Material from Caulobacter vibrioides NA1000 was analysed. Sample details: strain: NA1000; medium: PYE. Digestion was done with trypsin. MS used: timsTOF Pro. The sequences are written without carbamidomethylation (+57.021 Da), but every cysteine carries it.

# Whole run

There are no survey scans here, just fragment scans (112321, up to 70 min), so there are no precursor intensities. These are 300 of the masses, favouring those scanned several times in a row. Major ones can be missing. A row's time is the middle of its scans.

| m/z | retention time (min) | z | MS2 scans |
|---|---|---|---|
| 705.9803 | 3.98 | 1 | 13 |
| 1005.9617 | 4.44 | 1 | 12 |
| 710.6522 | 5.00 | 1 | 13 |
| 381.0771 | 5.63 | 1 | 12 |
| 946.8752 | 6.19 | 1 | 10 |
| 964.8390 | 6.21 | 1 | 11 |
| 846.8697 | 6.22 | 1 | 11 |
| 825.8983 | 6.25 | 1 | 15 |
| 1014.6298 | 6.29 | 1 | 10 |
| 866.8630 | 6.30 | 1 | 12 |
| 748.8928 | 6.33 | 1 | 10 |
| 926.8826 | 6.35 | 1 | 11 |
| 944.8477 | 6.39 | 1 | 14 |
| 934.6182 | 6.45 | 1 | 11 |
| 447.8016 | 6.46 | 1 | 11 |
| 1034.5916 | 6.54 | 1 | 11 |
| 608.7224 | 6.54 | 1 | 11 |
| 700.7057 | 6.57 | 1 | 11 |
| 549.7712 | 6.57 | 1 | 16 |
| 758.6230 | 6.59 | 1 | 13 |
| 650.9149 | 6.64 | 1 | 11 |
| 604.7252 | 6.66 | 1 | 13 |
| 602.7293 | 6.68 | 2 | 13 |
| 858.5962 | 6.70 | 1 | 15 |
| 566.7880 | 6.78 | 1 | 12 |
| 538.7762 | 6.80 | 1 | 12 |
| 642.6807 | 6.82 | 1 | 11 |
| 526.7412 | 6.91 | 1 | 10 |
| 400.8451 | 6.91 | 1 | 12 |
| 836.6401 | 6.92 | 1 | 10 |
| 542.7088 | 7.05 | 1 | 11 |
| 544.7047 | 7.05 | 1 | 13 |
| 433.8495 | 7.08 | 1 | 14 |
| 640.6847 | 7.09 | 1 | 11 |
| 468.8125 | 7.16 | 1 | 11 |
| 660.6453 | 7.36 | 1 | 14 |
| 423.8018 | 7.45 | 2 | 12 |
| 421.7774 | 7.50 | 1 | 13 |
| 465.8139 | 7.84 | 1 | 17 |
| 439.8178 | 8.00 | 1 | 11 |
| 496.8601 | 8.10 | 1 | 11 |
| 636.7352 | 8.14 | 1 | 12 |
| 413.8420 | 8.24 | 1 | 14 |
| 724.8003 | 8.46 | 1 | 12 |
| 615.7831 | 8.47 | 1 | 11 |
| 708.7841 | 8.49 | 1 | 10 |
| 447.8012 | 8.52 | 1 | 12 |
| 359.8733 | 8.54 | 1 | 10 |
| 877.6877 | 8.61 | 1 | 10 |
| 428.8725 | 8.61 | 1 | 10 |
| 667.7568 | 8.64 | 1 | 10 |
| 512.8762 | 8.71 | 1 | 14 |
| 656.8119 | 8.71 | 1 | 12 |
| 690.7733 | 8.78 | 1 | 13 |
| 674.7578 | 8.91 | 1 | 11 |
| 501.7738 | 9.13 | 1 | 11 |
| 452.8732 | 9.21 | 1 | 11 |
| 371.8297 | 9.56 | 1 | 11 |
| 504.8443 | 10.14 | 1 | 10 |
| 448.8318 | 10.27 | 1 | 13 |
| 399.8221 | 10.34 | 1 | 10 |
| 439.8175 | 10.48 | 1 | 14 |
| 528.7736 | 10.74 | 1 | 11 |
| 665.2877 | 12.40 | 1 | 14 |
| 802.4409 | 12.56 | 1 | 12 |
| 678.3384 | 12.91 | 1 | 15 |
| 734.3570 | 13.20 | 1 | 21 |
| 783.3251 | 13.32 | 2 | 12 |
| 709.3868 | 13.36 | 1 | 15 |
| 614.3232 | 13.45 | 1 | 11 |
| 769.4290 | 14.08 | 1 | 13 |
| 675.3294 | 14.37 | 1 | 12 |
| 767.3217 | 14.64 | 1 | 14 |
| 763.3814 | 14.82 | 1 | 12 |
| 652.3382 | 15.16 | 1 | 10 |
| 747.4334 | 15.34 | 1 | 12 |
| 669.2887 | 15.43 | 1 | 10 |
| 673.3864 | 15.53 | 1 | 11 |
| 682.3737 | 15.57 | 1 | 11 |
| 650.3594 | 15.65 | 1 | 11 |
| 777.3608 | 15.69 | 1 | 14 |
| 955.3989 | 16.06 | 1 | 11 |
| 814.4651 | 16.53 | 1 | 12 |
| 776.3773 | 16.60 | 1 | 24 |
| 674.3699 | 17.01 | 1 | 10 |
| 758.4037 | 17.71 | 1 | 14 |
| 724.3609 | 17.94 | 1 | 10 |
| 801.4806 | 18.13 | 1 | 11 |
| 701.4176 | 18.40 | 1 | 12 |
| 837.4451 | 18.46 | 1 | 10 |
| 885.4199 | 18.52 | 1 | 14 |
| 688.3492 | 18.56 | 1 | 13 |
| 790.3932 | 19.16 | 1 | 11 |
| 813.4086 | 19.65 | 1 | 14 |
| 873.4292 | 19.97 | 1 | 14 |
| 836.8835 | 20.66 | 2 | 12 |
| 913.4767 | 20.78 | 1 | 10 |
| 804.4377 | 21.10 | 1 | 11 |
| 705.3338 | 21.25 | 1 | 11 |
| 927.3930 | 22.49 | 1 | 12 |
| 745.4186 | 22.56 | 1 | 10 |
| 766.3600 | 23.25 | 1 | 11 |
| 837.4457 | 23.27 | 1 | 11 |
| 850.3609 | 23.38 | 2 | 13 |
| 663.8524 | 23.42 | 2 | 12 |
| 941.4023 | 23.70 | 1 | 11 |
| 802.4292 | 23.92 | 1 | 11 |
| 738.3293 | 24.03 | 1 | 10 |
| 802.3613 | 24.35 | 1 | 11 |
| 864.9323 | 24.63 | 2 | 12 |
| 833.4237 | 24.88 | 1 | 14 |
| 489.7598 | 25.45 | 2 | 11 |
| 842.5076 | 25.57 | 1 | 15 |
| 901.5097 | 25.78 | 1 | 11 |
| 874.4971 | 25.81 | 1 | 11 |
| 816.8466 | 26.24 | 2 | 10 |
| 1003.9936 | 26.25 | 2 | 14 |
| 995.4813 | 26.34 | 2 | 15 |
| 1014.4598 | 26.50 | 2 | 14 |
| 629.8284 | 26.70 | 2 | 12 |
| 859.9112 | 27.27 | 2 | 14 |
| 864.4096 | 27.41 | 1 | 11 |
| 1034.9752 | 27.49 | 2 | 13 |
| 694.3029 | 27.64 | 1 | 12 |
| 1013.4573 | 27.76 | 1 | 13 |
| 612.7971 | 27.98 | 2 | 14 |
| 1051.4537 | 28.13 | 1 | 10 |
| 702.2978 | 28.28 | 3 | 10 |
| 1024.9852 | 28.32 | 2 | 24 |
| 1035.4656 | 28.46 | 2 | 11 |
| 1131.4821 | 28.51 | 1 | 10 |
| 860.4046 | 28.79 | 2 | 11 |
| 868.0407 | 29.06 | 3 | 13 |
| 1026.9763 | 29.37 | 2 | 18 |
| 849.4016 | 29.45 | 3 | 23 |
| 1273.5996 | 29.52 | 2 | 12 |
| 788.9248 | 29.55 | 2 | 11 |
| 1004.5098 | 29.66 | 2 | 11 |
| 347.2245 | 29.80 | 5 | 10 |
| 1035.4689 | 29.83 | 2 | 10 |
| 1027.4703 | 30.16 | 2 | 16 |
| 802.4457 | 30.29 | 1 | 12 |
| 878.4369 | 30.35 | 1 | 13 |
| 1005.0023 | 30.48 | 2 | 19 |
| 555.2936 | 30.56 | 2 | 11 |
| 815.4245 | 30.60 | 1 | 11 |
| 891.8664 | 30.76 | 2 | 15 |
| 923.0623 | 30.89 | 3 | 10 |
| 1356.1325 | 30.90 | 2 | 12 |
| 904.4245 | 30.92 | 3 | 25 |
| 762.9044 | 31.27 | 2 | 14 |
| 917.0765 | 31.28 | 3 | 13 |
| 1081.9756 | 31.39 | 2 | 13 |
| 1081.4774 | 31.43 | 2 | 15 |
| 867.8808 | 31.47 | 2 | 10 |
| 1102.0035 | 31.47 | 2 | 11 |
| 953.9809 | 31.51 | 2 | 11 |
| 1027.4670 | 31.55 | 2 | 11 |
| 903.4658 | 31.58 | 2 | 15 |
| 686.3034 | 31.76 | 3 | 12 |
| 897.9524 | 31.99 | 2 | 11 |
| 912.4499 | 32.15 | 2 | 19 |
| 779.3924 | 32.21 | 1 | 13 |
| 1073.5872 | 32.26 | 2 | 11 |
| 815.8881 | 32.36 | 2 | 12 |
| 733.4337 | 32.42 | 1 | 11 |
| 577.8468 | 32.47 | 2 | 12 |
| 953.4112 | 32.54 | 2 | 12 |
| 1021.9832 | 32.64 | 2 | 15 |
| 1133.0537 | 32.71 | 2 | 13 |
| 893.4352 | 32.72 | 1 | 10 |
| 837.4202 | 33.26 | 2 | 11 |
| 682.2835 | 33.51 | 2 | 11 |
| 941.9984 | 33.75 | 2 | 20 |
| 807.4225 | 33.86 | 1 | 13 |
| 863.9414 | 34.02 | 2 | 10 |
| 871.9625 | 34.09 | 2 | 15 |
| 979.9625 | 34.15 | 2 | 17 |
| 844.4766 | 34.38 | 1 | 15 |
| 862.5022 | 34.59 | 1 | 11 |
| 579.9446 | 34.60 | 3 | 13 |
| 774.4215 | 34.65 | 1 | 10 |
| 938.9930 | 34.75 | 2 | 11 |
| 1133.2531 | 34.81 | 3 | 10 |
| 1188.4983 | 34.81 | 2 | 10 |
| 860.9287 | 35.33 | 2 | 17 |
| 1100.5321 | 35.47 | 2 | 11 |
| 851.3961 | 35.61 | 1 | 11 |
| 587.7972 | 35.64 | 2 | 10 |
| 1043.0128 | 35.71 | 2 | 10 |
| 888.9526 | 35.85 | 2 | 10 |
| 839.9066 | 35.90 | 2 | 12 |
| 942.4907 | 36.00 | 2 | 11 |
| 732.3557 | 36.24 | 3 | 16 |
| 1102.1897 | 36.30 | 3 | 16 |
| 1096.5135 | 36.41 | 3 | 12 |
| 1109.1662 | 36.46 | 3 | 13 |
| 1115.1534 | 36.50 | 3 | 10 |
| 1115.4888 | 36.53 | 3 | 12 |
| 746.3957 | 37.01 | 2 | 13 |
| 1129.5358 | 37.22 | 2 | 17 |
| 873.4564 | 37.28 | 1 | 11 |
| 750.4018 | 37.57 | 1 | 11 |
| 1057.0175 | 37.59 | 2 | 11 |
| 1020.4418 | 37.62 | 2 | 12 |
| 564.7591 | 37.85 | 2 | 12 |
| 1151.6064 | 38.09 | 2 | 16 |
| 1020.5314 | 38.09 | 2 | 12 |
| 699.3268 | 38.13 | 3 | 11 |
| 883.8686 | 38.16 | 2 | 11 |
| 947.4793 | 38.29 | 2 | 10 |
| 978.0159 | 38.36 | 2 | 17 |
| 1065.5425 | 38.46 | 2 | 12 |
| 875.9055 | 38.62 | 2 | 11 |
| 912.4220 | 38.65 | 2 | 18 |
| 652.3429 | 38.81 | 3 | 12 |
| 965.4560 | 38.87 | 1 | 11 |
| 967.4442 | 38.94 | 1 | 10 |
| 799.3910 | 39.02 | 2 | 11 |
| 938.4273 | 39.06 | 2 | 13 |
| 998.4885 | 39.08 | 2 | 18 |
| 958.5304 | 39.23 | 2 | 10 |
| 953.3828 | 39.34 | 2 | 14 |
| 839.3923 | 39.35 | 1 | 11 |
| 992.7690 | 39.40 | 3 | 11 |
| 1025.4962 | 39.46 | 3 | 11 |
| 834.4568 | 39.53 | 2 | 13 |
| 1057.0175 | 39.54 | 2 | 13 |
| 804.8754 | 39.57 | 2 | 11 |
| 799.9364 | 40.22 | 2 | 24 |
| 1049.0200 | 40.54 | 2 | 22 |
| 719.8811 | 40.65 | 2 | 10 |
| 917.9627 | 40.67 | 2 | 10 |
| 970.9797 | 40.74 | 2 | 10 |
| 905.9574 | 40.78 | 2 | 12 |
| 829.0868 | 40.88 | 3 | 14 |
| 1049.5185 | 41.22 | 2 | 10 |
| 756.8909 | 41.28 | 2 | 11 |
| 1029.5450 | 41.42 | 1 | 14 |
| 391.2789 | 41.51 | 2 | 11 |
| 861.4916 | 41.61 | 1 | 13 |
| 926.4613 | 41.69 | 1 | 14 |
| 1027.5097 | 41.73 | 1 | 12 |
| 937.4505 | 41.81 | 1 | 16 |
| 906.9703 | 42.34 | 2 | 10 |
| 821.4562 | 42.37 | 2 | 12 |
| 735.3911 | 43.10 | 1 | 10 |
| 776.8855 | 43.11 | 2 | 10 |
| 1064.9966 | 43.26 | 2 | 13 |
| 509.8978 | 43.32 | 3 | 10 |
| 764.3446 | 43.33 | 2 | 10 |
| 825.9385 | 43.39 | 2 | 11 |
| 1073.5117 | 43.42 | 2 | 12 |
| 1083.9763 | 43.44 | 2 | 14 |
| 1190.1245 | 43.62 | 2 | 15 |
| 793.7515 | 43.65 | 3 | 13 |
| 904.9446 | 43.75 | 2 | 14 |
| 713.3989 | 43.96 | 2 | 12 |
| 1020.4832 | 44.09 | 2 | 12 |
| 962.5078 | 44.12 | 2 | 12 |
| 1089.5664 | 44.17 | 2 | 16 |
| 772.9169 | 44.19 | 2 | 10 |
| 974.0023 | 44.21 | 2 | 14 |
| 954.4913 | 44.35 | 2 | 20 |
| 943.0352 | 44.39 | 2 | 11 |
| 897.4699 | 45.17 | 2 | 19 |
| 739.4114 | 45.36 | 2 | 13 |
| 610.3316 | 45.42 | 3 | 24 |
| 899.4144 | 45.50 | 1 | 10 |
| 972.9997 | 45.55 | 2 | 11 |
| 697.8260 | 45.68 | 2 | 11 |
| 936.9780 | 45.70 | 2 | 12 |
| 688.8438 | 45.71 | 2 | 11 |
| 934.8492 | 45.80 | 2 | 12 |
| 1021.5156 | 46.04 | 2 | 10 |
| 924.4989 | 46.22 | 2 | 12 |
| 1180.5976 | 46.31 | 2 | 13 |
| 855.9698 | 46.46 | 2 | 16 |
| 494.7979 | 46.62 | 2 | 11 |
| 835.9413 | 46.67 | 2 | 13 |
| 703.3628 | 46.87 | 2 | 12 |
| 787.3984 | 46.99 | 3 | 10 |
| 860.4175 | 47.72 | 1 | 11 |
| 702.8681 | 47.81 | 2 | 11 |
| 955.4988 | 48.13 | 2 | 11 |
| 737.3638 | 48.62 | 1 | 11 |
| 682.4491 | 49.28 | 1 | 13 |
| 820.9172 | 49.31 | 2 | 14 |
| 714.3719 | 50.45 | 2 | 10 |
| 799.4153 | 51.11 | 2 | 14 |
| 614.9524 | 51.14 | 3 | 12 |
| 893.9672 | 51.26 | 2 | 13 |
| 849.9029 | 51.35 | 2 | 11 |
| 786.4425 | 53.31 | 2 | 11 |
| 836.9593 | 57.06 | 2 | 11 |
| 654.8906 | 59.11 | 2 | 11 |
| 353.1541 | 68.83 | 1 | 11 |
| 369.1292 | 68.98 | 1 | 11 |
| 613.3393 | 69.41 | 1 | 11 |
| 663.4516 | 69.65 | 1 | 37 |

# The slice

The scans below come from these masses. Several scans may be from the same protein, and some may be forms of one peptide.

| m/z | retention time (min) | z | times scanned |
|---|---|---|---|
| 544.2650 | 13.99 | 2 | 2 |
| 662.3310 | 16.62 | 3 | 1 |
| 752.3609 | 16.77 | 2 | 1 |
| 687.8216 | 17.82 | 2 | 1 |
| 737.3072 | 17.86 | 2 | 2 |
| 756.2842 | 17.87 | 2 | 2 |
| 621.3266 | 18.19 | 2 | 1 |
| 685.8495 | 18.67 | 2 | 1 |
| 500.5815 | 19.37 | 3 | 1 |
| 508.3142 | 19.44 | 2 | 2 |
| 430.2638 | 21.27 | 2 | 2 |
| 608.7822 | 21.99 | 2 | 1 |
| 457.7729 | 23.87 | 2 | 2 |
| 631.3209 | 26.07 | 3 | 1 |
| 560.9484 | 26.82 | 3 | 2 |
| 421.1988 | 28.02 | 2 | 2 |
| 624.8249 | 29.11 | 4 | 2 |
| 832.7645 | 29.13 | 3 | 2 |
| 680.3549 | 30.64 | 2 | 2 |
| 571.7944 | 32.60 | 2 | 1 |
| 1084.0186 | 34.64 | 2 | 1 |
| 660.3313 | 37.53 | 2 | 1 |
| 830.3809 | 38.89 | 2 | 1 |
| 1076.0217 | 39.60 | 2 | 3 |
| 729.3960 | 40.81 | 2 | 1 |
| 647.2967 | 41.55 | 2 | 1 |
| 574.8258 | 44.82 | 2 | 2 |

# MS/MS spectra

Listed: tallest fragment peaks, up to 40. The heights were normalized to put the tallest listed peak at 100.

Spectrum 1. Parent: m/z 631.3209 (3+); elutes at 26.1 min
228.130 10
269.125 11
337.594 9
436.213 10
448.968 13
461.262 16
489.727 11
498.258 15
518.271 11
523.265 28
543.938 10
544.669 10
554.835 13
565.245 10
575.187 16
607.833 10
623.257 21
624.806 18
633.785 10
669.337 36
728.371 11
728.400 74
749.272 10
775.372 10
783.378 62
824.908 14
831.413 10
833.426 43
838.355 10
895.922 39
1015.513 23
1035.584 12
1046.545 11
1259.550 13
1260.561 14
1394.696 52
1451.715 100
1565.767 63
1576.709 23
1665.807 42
Candidate peptides:
- LNVNGGACALGHPIGASGAR | 0.90
Ion assignments: b2 228.130, b5 498.258, y6 518.271, y13-H2O 2+ 624.806, y14 2+ 669.337, y8 728.400, y17 2+ 783.378, y11 1035.584, y15 1394.696, y16 1451.715, y17 1565.767

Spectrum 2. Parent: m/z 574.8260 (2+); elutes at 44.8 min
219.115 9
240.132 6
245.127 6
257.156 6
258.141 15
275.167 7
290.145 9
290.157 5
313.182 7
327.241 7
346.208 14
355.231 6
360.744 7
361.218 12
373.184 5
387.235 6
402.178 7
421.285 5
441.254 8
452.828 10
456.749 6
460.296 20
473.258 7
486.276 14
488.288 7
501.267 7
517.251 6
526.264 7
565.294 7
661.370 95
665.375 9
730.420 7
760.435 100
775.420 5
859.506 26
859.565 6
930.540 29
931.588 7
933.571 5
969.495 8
Candidate peptides:
- AFAVVAMIAQK | 0.99
Ion assignments: b2 219.115, y2-NH3 258.141, y2 275.167, b3 290.145, y3 346.208, b5 488.288, y6 661.370, y7 760.435, y8 859.506, y9 930.540

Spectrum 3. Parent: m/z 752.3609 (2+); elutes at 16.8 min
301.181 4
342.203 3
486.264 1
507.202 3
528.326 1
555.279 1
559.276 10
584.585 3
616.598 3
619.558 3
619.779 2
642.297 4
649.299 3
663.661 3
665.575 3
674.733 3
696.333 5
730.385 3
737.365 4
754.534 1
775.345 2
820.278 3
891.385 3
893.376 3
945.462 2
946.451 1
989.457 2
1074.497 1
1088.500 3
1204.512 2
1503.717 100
Candidate peptides:
- KGTEVVDTDEQ(+0.98)PGK | 0.65
- other | 0.35
Ion assignments: y5 559.276, b12-NH3 2+ 642.297, y7 775.345, b9 945.462, y9 989.457, b10 1074.497, y10 1088.500, p 1503.717

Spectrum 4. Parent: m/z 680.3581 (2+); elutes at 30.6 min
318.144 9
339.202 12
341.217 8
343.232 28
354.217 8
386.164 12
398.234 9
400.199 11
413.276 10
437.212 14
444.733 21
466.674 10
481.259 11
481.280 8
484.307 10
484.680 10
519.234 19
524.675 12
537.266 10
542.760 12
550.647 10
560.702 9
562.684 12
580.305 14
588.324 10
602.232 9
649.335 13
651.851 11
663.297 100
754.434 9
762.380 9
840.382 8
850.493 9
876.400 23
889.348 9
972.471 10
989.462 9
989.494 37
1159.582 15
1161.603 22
Candidate peptides:
- TVGLLNVGSEDQK | 0.99
Ion assignments: int LLN 341.217, int GLLN 398.234, b5 484.307, y4 519.234, y11 2+ 580.305, y6 663.297, b8 754.434, y8 876.400, y9-NH3 972.471, y9 989.494, y11 1159.582

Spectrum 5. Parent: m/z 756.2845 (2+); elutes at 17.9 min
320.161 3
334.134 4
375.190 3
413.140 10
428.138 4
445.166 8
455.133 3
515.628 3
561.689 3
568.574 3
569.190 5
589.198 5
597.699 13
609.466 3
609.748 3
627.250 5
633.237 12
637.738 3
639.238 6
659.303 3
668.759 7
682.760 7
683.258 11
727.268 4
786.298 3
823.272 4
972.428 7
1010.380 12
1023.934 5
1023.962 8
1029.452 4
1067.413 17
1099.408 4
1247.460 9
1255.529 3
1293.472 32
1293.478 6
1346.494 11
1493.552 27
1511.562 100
Candidate peptides:
- SGDGQGPGEDAQGVAE with a potassium ion in place of a proton (+37.956 Da); the site is not settled | 0.40
- other | 0.60
Ion assignments: y4 413.140, b5-NH3 428.138, b5 445.166, b8-NH3 639.238, y7 727.268, y10 1010.380, y11 1067.413, b12 1099.408, b14 1255.529, p 1511.562

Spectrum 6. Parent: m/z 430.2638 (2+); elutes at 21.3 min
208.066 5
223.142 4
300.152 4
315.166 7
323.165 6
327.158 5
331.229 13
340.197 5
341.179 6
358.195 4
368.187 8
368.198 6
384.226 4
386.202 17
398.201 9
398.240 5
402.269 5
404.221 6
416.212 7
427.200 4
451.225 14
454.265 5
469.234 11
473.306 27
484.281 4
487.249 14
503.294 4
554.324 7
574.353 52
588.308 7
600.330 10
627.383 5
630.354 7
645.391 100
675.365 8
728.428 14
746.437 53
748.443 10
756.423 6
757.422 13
Candidate peptides:
- LTATAAAIK | 0.99
Ion assignments: int ATAA 315.166, y3 331.229, y4 402.269, y5 473.306, y6 574.353, b7 600.330, y7-H2O 627.383, y7 645.391, y8-H2O 728.428, y8 746.437

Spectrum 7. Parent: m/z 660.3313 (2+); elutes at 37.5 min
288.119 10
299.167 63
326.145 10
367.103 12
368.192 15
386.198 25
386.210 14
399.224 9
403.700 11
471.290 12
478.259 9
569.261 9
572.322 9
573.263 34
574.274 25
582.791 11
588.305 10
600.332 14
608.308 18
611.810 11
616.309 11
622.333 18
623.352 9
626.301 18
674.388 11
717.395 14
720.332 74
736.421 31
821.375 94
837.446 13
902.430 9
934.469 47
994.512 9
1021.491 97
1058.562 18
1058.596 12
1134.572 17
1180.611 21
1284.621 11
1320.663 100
Candidate peptides:
- NALSLTFPDGER | 0.99
Ion assignments: b3 299.167, b4-H2O 368.192, b4 386.198, y5 573.263, b6 600.332, y6 720.332, y7 821.375, y8 934.469, y9 1021.491, y10 1134.572

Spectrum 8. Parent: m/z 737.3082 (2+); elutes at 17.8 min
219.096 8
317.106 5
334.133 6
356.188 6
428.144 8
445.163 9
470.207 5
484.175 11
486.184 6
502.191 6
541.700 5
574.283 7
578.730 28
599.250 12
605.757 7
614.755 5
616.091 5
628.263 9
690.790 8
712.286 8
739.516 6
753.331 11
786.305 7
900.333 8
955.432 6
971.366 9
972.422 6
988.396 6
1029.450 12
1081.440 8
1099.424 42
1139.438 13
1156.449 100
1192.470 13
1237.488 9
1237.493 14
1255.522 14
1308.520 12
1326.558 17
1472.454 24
Candidate peptides:
- SGDGQGPGEDAQGVAE | 0.99
Ion assignments: y2 219.096, b4 317.106, b5-NH3 428.144, b5 445.163, b6-H2O 484.175, b6 502.191, y6 574.283, b7 599.250, b10 900.333, b11 971.366, y10 972.422, y11 1029.450, b12 1099.424, b13-NH3 1139.438, b13 1156.449, b14-H2O 1237.493, b14 1255.522, b15-H2O 1308.520, b15 1326.558

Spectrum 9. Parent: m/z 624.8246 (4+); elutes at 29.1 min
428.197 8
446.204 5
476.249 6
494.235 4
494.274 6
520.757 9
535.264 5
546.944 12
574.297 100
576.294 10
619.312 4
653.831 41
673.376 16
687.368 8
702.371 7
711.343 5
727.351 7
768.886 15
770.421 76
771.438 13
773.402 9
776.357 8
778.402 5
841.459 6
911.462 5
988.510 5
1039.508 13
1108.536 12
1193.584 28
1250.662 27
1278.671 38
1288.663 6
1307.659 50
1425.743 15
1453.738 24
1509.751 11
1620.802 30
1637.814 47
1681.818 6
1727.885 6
Candidate peptides:
- VVSHAAHAHEPGLFTTAPVPAMQK | 0.90
Ion assignments: int PAMQ 428.197, b5 494.274, y5 574.297, b17 3+ 576.294, b13 2+ 653.831, y6 673.376, b7 702.371, b15-H2O 2+ 768.886, y7 770.421, b8 773.402, y8 841.459, b10 1039.508, b12 1193.584, b13-H2O 1288.663, a14 1425.743, b14 1453.738, b16-H2O 1637.814

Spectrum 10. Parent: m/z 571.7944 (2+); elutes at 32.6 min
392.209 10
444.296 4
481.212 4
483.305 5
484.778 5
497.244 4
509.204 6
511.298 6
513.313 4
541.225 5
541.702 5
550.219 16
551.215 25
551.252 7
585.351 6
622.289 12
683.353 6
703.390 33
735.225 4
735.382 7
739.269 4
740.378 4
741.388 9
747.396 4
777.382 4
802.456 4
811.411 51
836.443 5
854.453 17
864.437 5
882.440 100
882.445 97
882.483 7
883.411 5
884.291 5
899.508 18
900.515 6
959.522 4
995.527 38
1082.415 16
Candidate peptides:
- FLLHGDGAAIE | 0.99
Ion assignments: a4 483.305, b4 511.298, b6 683.353, b7 740.378, b8 811.411, a9 854.453, b9-H2O 864.437, y9 882.440, b9 882.445, b10 995.527

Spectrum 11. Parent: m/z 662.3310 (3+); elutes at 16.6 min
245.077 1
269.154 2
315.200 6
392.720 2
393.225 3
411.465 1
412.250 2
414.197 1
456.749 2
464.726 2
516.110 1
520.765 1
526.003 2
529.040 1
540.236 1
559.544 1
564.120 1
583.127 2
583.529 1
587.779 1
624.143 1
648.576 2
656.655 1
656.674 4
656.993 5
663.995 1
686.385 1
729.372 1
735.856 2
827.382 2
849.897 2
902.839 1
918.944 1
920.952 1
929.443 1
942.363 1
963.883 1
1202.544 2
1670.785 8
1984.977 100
Candidate peptides:
- KGTEVVDTDEQPGKADPAK | 0.90
Ion assignments: b3-H2O 269.154, y3 315.200, y10 2+ 520.765, p-NH3 3+ 656.655, y7 686.385, b7 729.372, y14 2+ 735.856, b16-NH3 2+ 827.382, y16 2+ 849.897, b11 1202.544, b16 1670.785, p 1984.977

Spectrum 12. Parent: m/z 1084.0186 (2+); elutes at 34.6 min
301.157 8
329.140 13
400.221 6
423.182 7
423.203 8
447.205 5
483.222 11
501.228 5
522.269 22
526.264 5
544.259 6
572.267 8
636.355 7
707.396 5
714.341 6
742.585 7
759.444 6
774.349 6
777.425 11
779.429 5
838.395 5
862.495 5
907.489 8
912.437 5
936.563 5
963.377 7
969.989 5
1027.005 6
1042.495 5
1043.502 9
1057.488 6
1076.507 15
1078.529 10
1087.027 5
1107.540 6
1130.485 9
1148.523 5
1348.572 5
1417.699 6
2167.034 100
Candidate peptides:
- DGGVTAANSSSISDGAAALVM(+15.99)TR | 0.90
Ion assignments: b4 329.140, y3 423.203, b6-H2O 483.222, b6 501.228, y4 522.269, b7 572.267, y7 777.425, y11 1107.540, b13-NH3 1130.485, p 2167.034

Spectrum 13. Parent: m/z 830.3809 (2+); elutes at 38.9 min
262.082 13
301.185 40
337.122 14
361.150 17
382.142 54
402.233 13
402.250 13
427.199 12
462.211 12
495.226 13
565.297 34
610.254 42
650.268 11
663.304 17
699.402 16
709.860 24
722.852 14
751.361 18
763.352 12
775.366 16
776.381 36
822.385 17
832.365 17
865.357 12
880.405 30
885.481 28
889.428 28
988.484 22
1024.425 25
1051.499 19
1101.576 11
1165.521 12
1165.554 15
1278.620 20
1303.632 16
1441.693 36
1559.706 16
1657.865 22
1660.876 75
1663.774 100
Candidate peptides:
- SMYLDGLEDAYTPGK | 0.99
Ion assignments: y3 301.185, b3 382.142, y4 402.233, b4 495.226, y5 565.297, b5 610.254, y7 751.361, y8 880.405, b9 1024.425, y11 1165.521, y12 1278.620, y13 1441.693

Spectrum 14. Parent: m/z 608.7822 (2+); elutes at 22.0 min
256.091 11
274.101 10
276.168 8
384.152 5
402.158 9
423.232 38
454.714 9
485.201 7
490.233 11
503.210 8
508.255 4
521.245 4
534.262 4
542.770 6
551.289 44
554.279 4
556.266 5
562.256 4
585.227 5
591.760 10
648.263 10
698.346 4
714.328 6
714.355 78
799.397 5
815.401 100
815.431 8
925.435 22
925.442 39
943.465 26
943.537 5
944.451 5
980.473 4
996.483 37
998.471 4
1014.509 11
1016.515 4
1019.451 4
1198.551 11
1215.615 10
Candidate peptides:
- DSAQTYQFTR | 0.99
Ion assignments: b3-H2O 256.091, b3 274.101, y2 276.168, b4-H2O 384.152, b4 402.158, y3 423.232, b5-H2O 485.201, b5 503.210, y4-NH3 534.262, y4 551.289, b6-H2O 648.263, y5 714.355, y6 815.401, y7-H2O 925.442, y7 943.465, y8-H2O 996.483, y8 1014.509

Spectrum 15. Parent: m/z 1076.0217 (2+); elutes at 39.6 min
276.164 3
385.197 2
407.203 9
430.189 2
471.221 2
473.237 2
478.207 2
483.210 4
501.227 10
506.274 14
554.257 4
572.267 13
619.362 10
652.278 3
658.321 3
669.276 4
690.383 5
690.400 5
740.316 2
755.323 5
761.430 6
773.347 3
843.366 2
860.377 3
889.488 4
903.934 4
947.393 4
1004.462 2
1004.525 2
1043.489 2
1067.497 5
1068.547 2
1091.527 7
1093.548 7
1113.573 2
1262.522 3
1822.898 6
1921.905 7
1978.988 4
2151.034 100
Against scan 12, this peptide measures about 15.99 Da lighter. Shared peaks include scan 12's b6 and b7. Shifted by that mass: that scan's y3 to 407.203, y4 to 506.274, y7 to 761.430.
Candidate peptides:
- DGGVTAANSSSISDGAAALVMTR | 0.99
Ion assignments: y2 276.164, y3 407.203, b5 430.189, a6 473.237, b6-H2O 483.210, b6 501.227, y4 506.274, b7-H2O 554.257, b7 572.267, y5 619.362, b8-NH3 669.276, y6 690.400, b9-H2O 755.323, y7 761.430, b9 773.347, b10 860.377, y9 889.488, b11 947.393, y10 1004.525, p-NH3 2+ 1067.497, y19 1822.898, y21 1978.988, p 2151.034

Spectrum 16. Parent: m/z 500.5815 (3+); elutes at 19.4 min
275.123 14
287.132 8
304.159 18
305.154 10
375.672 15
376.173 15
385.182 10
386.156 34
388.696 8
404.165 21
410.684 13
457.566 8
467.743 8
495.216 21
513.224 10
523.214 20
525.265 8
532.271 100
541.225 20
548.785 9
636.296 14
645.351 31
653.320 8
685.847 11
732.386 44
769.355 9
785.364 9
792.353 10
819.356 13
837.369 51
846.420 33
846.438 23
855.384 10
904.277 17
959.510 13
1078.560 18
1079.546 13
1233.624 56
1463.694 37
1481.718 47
Candidate peptides:
- EHHHLNSLIDRE | 0.99
Ion assignments: int HH 275.123, y2-NH3 287.132, y2 304.159, b6-H2O 2+ 375.672, a3 376.173, b3-H2O 386.156, b3 404.165, y11 3+ 457.566, b4-H2O 523.214, int HHHL 525.265, y4 532.271, b4 541.225, y9 2+ 548.785, b5-H2O 636.296, y5 645.351, y11 2+ 685.847, y6 732.386, b7-H2O 837.369, y7 846.438, b7 855.384, y8 959.510, y9-H2O 1078.560, y9-NH3 1079.546, y10 1233.624

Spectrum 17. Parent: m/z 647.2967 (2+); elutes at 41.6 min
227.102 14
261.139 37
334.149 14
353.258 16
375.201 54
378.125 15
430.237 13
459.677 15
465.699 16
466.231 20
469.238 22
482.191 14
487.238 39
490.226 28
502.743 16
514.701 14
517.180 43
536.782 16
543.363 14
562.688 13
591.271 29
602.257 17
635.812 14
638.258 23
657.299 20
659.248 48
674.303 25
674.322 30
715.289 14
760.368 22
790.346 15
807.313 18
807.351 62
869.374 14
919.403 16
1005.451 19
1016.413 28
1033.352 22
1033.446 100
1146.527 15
Candidate peptides:
- NLFDTTDPEIE | 0.99
Ion assignments: int PE 227.102, y2 261.139, b3 375.201, y4 487.238, b4 490.226, b5 591.271, y5 602.257, b6-H2O 674.322, b7 807.351, a9 1005.451, b9-NH3 1016.413, b9 1033.446, b10 1146.527

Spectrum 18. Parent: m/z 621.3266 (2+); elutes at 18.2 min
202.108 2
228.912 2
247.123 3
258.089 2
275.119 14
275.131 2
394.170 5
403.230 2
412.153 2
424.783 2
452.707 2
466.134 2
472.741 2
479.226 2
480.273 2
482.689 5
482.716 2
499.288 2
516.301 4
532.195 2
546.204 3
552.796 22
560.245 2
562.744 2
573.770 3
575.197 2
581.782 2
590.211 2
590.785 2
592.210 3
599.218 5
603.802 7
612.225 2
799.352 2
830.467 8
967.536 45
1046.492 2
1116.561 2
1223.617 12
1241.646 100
Candidate peptides:
- HHHLNSLIDR | 0.70
- other | 0.30
Ion assignments: b3-H2O 394.170, y3 403.230, y4-NH3 499.288, y9 2+ 552.796, y7 830.467, y8 967.536, p 1241.646

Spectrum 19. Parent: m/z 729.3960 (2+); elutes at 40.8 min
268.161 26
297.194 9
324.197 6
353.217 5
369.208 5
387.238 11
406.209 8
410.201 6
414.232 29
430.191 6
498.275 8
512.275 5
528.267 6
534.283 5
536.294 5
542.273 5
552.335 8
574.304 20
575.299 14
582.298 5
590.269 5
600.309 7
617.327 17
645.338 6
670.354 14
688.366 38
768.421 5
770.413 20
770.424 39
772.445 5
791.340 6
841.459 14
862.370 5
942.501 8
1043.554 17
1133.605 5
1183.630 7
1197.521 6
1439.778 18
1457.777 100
Relative to scan 9, this peptide measures about 1038.49 Da lighter. Shared peaks include scan 9's y5, y7 and y8.
Candidate peptides:
- PGLFTTAPVPAMQK | 0.99
Ion assignments: b3 268.161, y3 406.209, b5-H2O 498.275, y5 574.304, b6 617.327, b7-H2O 670.354, b7 688.366, y7 770.424, y8 841.459, y9 942.501, y10 1043.554, b12 1183.630, p 1457.777

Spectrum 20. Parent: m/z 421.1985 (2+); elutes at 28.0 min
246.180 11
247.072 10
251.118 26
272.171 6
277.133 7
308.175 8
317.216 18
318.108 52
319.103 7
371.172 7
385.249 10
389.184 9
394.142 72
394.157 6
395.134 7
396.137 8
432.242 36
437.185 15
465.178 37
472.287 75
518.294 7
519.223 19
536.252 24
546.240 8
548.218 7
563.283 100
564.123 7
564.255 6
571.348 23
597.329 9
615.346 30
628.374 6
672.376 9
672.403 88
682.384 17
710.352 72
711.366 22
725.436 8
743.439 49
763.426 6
Candidate peptides:
- MFMDAVK | 0.99
Ion assignments: y2 246.180, a2 251.118, y3 317.216, int MDA 318.108, int FMD 394.142, y4 432.242, int FMDA 465.178, y5 563.283, y6 710.352

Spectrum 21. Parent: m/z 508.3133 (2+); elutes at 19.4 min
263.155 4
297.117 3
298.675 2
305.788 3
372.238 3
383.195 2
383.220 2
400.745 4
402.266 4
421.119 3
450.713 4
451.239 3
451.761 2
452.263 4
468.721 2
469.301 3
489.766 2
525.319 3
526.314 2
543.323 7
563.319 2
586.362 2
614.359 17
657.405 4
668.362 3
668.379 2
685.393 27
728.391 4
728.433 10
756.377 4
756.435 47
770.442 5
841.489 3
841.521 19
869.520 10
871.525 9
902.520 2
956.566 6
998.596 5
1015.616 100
Candidate peptides:
- RLTATAAAIK | 0.95
Ion assignments: b6-H2O 2+ 298.675, y4 402.266, b5-H2O 525.319, b5 543.323, a6 586.362, b6 614.359, a7 657.405, b7-NH3 668.379, b7 685.393, y8-H2O 728.433, b8 756.435, y9-H2O 841.521, b9 869.520, p 1015.616

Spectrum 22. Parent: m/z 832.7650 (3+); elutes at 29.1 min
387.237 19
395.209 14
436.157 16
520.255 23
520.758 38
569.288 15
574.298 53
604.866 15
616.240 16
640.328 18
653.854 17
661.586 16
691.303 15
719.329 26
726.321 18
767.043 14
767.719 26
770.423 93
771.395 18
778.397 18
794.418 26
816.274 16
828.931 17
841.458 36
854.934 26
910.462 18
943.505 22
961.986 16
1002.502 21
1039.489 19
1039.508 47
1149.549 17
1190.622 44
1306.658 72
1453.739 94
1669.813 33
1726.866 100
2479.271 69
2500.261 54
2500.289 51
The same neutral mass as scan 9, at another charge and at about the same time. Shared peaks include scan 9's b10, b14, y5, y7 and y8.
Candidate peptides:
- VVSHAAHAHEPGLFTTAPVPAMQK | 0.90
Ion assignments: b10 2+ 520.255, y5 574.298, y7 770.423, y8 841.458, b17-H2O 2+ 854.934, b9 910.462, b19 2+ 961.986, b10 1039.508, y11 1190.622, b13 1306.658, b14 1453.739, b17 1726.866

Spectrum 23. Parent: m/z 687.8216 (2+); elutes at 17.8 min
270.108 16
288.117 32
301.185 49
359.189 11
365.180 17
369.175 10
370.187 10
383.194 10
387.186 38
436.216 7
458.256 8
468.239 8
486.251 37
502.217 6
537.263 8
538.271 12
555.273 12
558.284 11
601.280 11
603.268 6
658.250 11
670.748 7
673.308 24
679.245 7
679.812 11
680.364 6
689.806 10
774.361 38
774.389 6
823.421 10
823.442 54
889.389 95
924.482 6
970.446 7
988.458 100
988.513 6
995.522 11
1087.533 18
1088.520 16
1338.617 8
Candidate peptides:
- GTEVVDTDEQPGK | 0.99
Ion assignments: b3-H2O 270.108, b3 288.117, y3 301.185, a4 359.189, b4-H2O 369.175, b4 387.186, a5 458.256, b5-H2O 468.239, b5 486.251, y5 558.284, b6 601.280, y6 673.308, y7 774.361, y8 889.389, y9-H2O 970.446, y9 988.458, y10 1087.533

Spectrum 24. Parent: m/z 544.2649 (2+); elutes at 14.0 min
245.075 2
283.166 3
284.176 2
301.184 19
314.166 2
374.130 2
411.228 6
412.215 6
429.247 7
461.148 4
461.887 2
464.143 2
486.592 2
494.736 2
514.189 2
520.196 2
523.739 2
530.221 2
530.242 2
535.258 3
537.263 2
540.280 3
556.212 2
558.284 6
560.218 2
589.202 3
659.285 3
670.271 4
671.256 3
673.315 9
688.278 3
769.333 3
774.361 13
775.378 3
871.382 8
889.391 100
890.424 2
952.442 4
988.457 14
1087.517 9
Against scan 23, this peptide measures about 287.11 Da lighter. Recurring here: that scan's y3, y5, y6, y7, y8 and y9. Shifted by that mass: that scan's b6 to 314.166 (b3 here).
Candidate peptides:
- VVDTDEQPGK | 0.99
Ion assignments: int DE 245.075, y3 301.184, b3 314.166, y4-NH3 412.215, y4 429.247, int DTDE 461.148, y9 2+ 494.736, b5 530.242, p-H2O 2+ 535.258, y5-H2O 540.280, y5 558.284, b6 659.285, y6 673.315, b7-H2O 769.333, y7 774.361, y8-H2O 871.382, y8 889.391, y9 988.457, p 1087.517

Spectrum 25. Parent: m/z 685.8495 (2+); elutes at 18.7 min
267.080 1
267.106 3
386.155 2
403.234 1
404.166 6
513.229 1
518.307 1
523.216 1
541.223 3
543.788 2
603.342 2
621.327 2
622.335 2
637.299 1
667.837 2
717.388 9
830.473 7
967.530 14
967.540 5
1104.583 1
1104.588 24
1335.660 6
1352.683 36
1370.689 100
Against scan 16, this peptide measures about 129.04 Da lighter. The peaks in common include that scan's b3 and b4. Moved by the same mass: that scan's y4 to 403.234 (y3 here), y6 to 603.342 (y5 here), y7 to 717.388 (y6 here), y8 to 830.473 (y7 here), y10 to 1104.588 (y9 here).
Candidate peptides:
- EHHHLNSLIDR | 0.99
Ion assignments: b2 267.106, b3-H2O 386.155, y3 403.234, b3 404.166, a4 513.229, b4-H2O 523.216, b4 541.223, y9-H2O 2+ 543.788, y5 603.342, y10 2+ 621.327, y6 717.388, y7 830.473, y8 967.530, y9 1104.588, p 1370.689

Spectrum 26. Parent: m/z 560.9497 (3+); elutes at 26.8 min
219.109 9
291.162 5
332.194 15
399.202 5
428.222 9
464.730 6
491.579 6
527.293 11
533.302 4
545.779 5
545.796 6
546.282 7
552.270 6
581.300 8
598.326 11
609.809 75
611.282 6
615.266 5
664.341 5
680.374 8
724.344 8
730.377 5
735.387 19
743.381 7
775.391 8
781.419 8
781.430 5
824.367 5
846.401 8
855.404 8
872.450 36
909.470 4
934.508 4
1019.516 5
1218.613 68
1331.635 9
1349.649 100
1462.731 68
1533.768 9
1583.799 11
Candidate peptides:
- FAIMGAAFHHAVHGSK | 0.99
Ion assignments: b2 219.109, y3 291.162, b3 332.194, y4 428.222, b9-H2O 2+ 464.730, y5 527.293, y10 2+ 545.779, y10 2+ iso1 546.282, y11 2+ 581.300, y6 598.326, y12 2+ 609.809, b14 2+ 724.344, y7 735.387, y8 872.450, y9 1019.516, y12 1218.613, y13-H2O 1331.635, y13 1349.649, y14 1462.731, y15 1533.768

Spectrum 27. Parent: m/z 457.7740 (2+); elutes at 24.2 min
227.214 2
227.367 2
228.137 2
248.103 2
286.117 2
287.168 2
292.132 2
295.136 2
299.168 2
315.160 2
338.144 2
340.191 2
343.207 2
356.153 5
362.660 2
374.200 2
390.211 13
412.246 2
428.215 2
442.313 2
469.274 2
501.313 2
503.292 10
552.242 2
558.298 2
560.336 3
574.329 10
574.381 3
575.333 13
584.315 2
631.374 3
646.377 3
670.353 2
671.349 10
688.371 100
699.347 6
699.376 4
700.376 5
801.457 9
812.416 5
Candidate peptides:
- LINALQSR | 0.99
Ion assignments: y3 390.211, y4 503.292, y5 574.329, y6-NH3 671.349, y6 688.371, y7 801.457

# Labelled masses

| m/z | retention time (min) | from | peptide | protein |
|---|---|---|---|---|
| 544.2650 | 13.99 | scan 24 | VVDTDEQPGK | Acetyl-CoA acetyltransferase (A0A0H3C4Z7) |
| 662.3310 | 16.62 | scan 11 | KGTEVVDTDEQPGKADPAK | Acetyl-CoA acetyltransferase (A0A0H3C4Z7) |
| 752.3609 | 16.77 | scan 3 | KGTEVVDTDEQ(+0.98)PGK (uncertain) | Acetyl-CoA acetyltransferase (A0A0H3C4Z7), if the peptide is right |
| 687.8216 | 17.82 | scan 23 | GTEVVDTDEQPGK | Acetyl-CoA acetyltransferase (A0A0H3C4Z7) |
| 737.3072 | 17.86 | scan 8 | SGDGQGPGEDAQGVAE | plsX |
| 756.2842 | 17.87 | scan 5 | SGDGQGPGEDAQGVAE with a potassium ion in place of a proton (+37.956 Da); the site is not settled (only a guess) | plsX, if the peptide is right |
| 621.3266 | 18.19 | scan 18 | HHHLNSLIDR (uncertain) | Metal-dependent hydrolase (A0A0H3C6G1), if the peptide is right |
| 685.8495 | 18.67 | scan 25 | EHHHLNSLIDR | Metal-dependent hydrolase (A0A0H3C6G1) |
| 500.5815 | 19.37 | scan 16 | EHHHLNSLIDRE | Metal-dependent hydrolase (A0A0H3C6G1) |
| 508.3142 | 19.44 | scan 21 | RLTATAAAIK | plsX |
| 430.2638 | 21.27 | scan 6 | LTATAAAIK | plsX |
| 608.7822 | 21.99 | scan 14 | DSAQTYQFTR | Acetyl-CoA acetyltransferase (A0A0H3C4Z7) |
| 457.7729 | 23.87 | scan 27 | LINALQSR | Acetyl-CoA acetyltransferase (A0A0H3C4Z7) |
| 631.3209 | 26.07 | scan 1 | LNVNGGACALGHPIGASGAR | Acetyl-CoA acetyltransferase (A0A0H3C4Z7) |
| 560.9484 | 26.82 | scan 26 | FAIMGAAFHHAVHGSK | plsX |
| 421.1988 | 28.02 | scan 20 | MFMDAVK | Metal-dependent hydrolase (A0A0H3C6G1) |
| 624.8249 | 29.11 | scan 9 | VVSHAAHAHEPGLFTTAPVPAMQK | Acetyl-CoA acetyltransferase (A0A0H3C4Z7) |
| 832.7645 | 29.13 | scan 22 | VVSHAAHAHEPGLFTTAPVPAMQK | Acetyl-CoA acetyltransferase (A0A0H3C4Z7) |
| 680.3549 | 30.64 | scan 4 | TVGLLNVGSEDQK | plsX |
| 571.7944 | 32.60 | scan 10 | FLLHGDGAAIE | plsX |
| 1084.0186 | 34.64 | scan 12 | DGGVTAANSSSISDGAAALVM(+15.99)TR | Acetyl-CoA acetyltransferase (A0A0H3C4Z7) |
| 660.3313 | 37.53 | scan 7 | NALSLTFPDGER | Metal-dependent hydrolase (A0A0H3C6G1) |
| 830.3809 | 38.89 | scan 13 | SMYLDGLEDAYTPGK | Acetyl-CoA acetyltransferase (A0A0H3C4Z7) |
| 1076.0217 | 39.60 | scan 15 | DGGVTAANSSSISDGAAALVMTR | Acetyl-CoA acetyltransferase (A0A0H3C4Z7) |
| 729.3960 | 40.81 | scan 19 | PGLFTTAPVPAMQK | Acetyl-CoA acetyltransferase (A0A0H3C4Z7) |
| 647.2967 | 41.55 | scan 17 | NLFDTTDPEIE | Metal-dependent hydrolase (A0A0H3C6G1) |
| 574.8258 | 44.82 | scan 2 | AFAVVAMIAQK | Acetyl-CoA acetyltransferase (A0A0H3C4Z7) |

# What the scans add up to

- Scans 1, 2, 9, 11, 12, 13, 14, 15, 19, 22, 23, 24 and 27: 11 peptides of Acetyl-CoA acetyltransferase (CCNA_00938, A0A0H3C4Z7). These scans cover residues 145-159, 167-176, 212-230, 241-263, 278-301, 321-331, 340-359 and 364-371 of its 395 residues. Scan 3 may belong here too.
- Scans 4, 6, 8, 10, 21 and 26: 6 peptides of Phosphate acyltransferase (plsX, Q9A8I5). These scans cover residues 37-47, 160-175, 178-190 and 335-360 of its 360 residues. Scan 5 may belong here too.
- Scans 7, 16, 17, 20 and 25: 5 peptides of Metal-dependent hydrolase (CCNA_01406, A0A0H3C6G1). These scans cover residues 45-63, 90-101 and 150-160 of its 285 residues. Scan 18 may belong here too.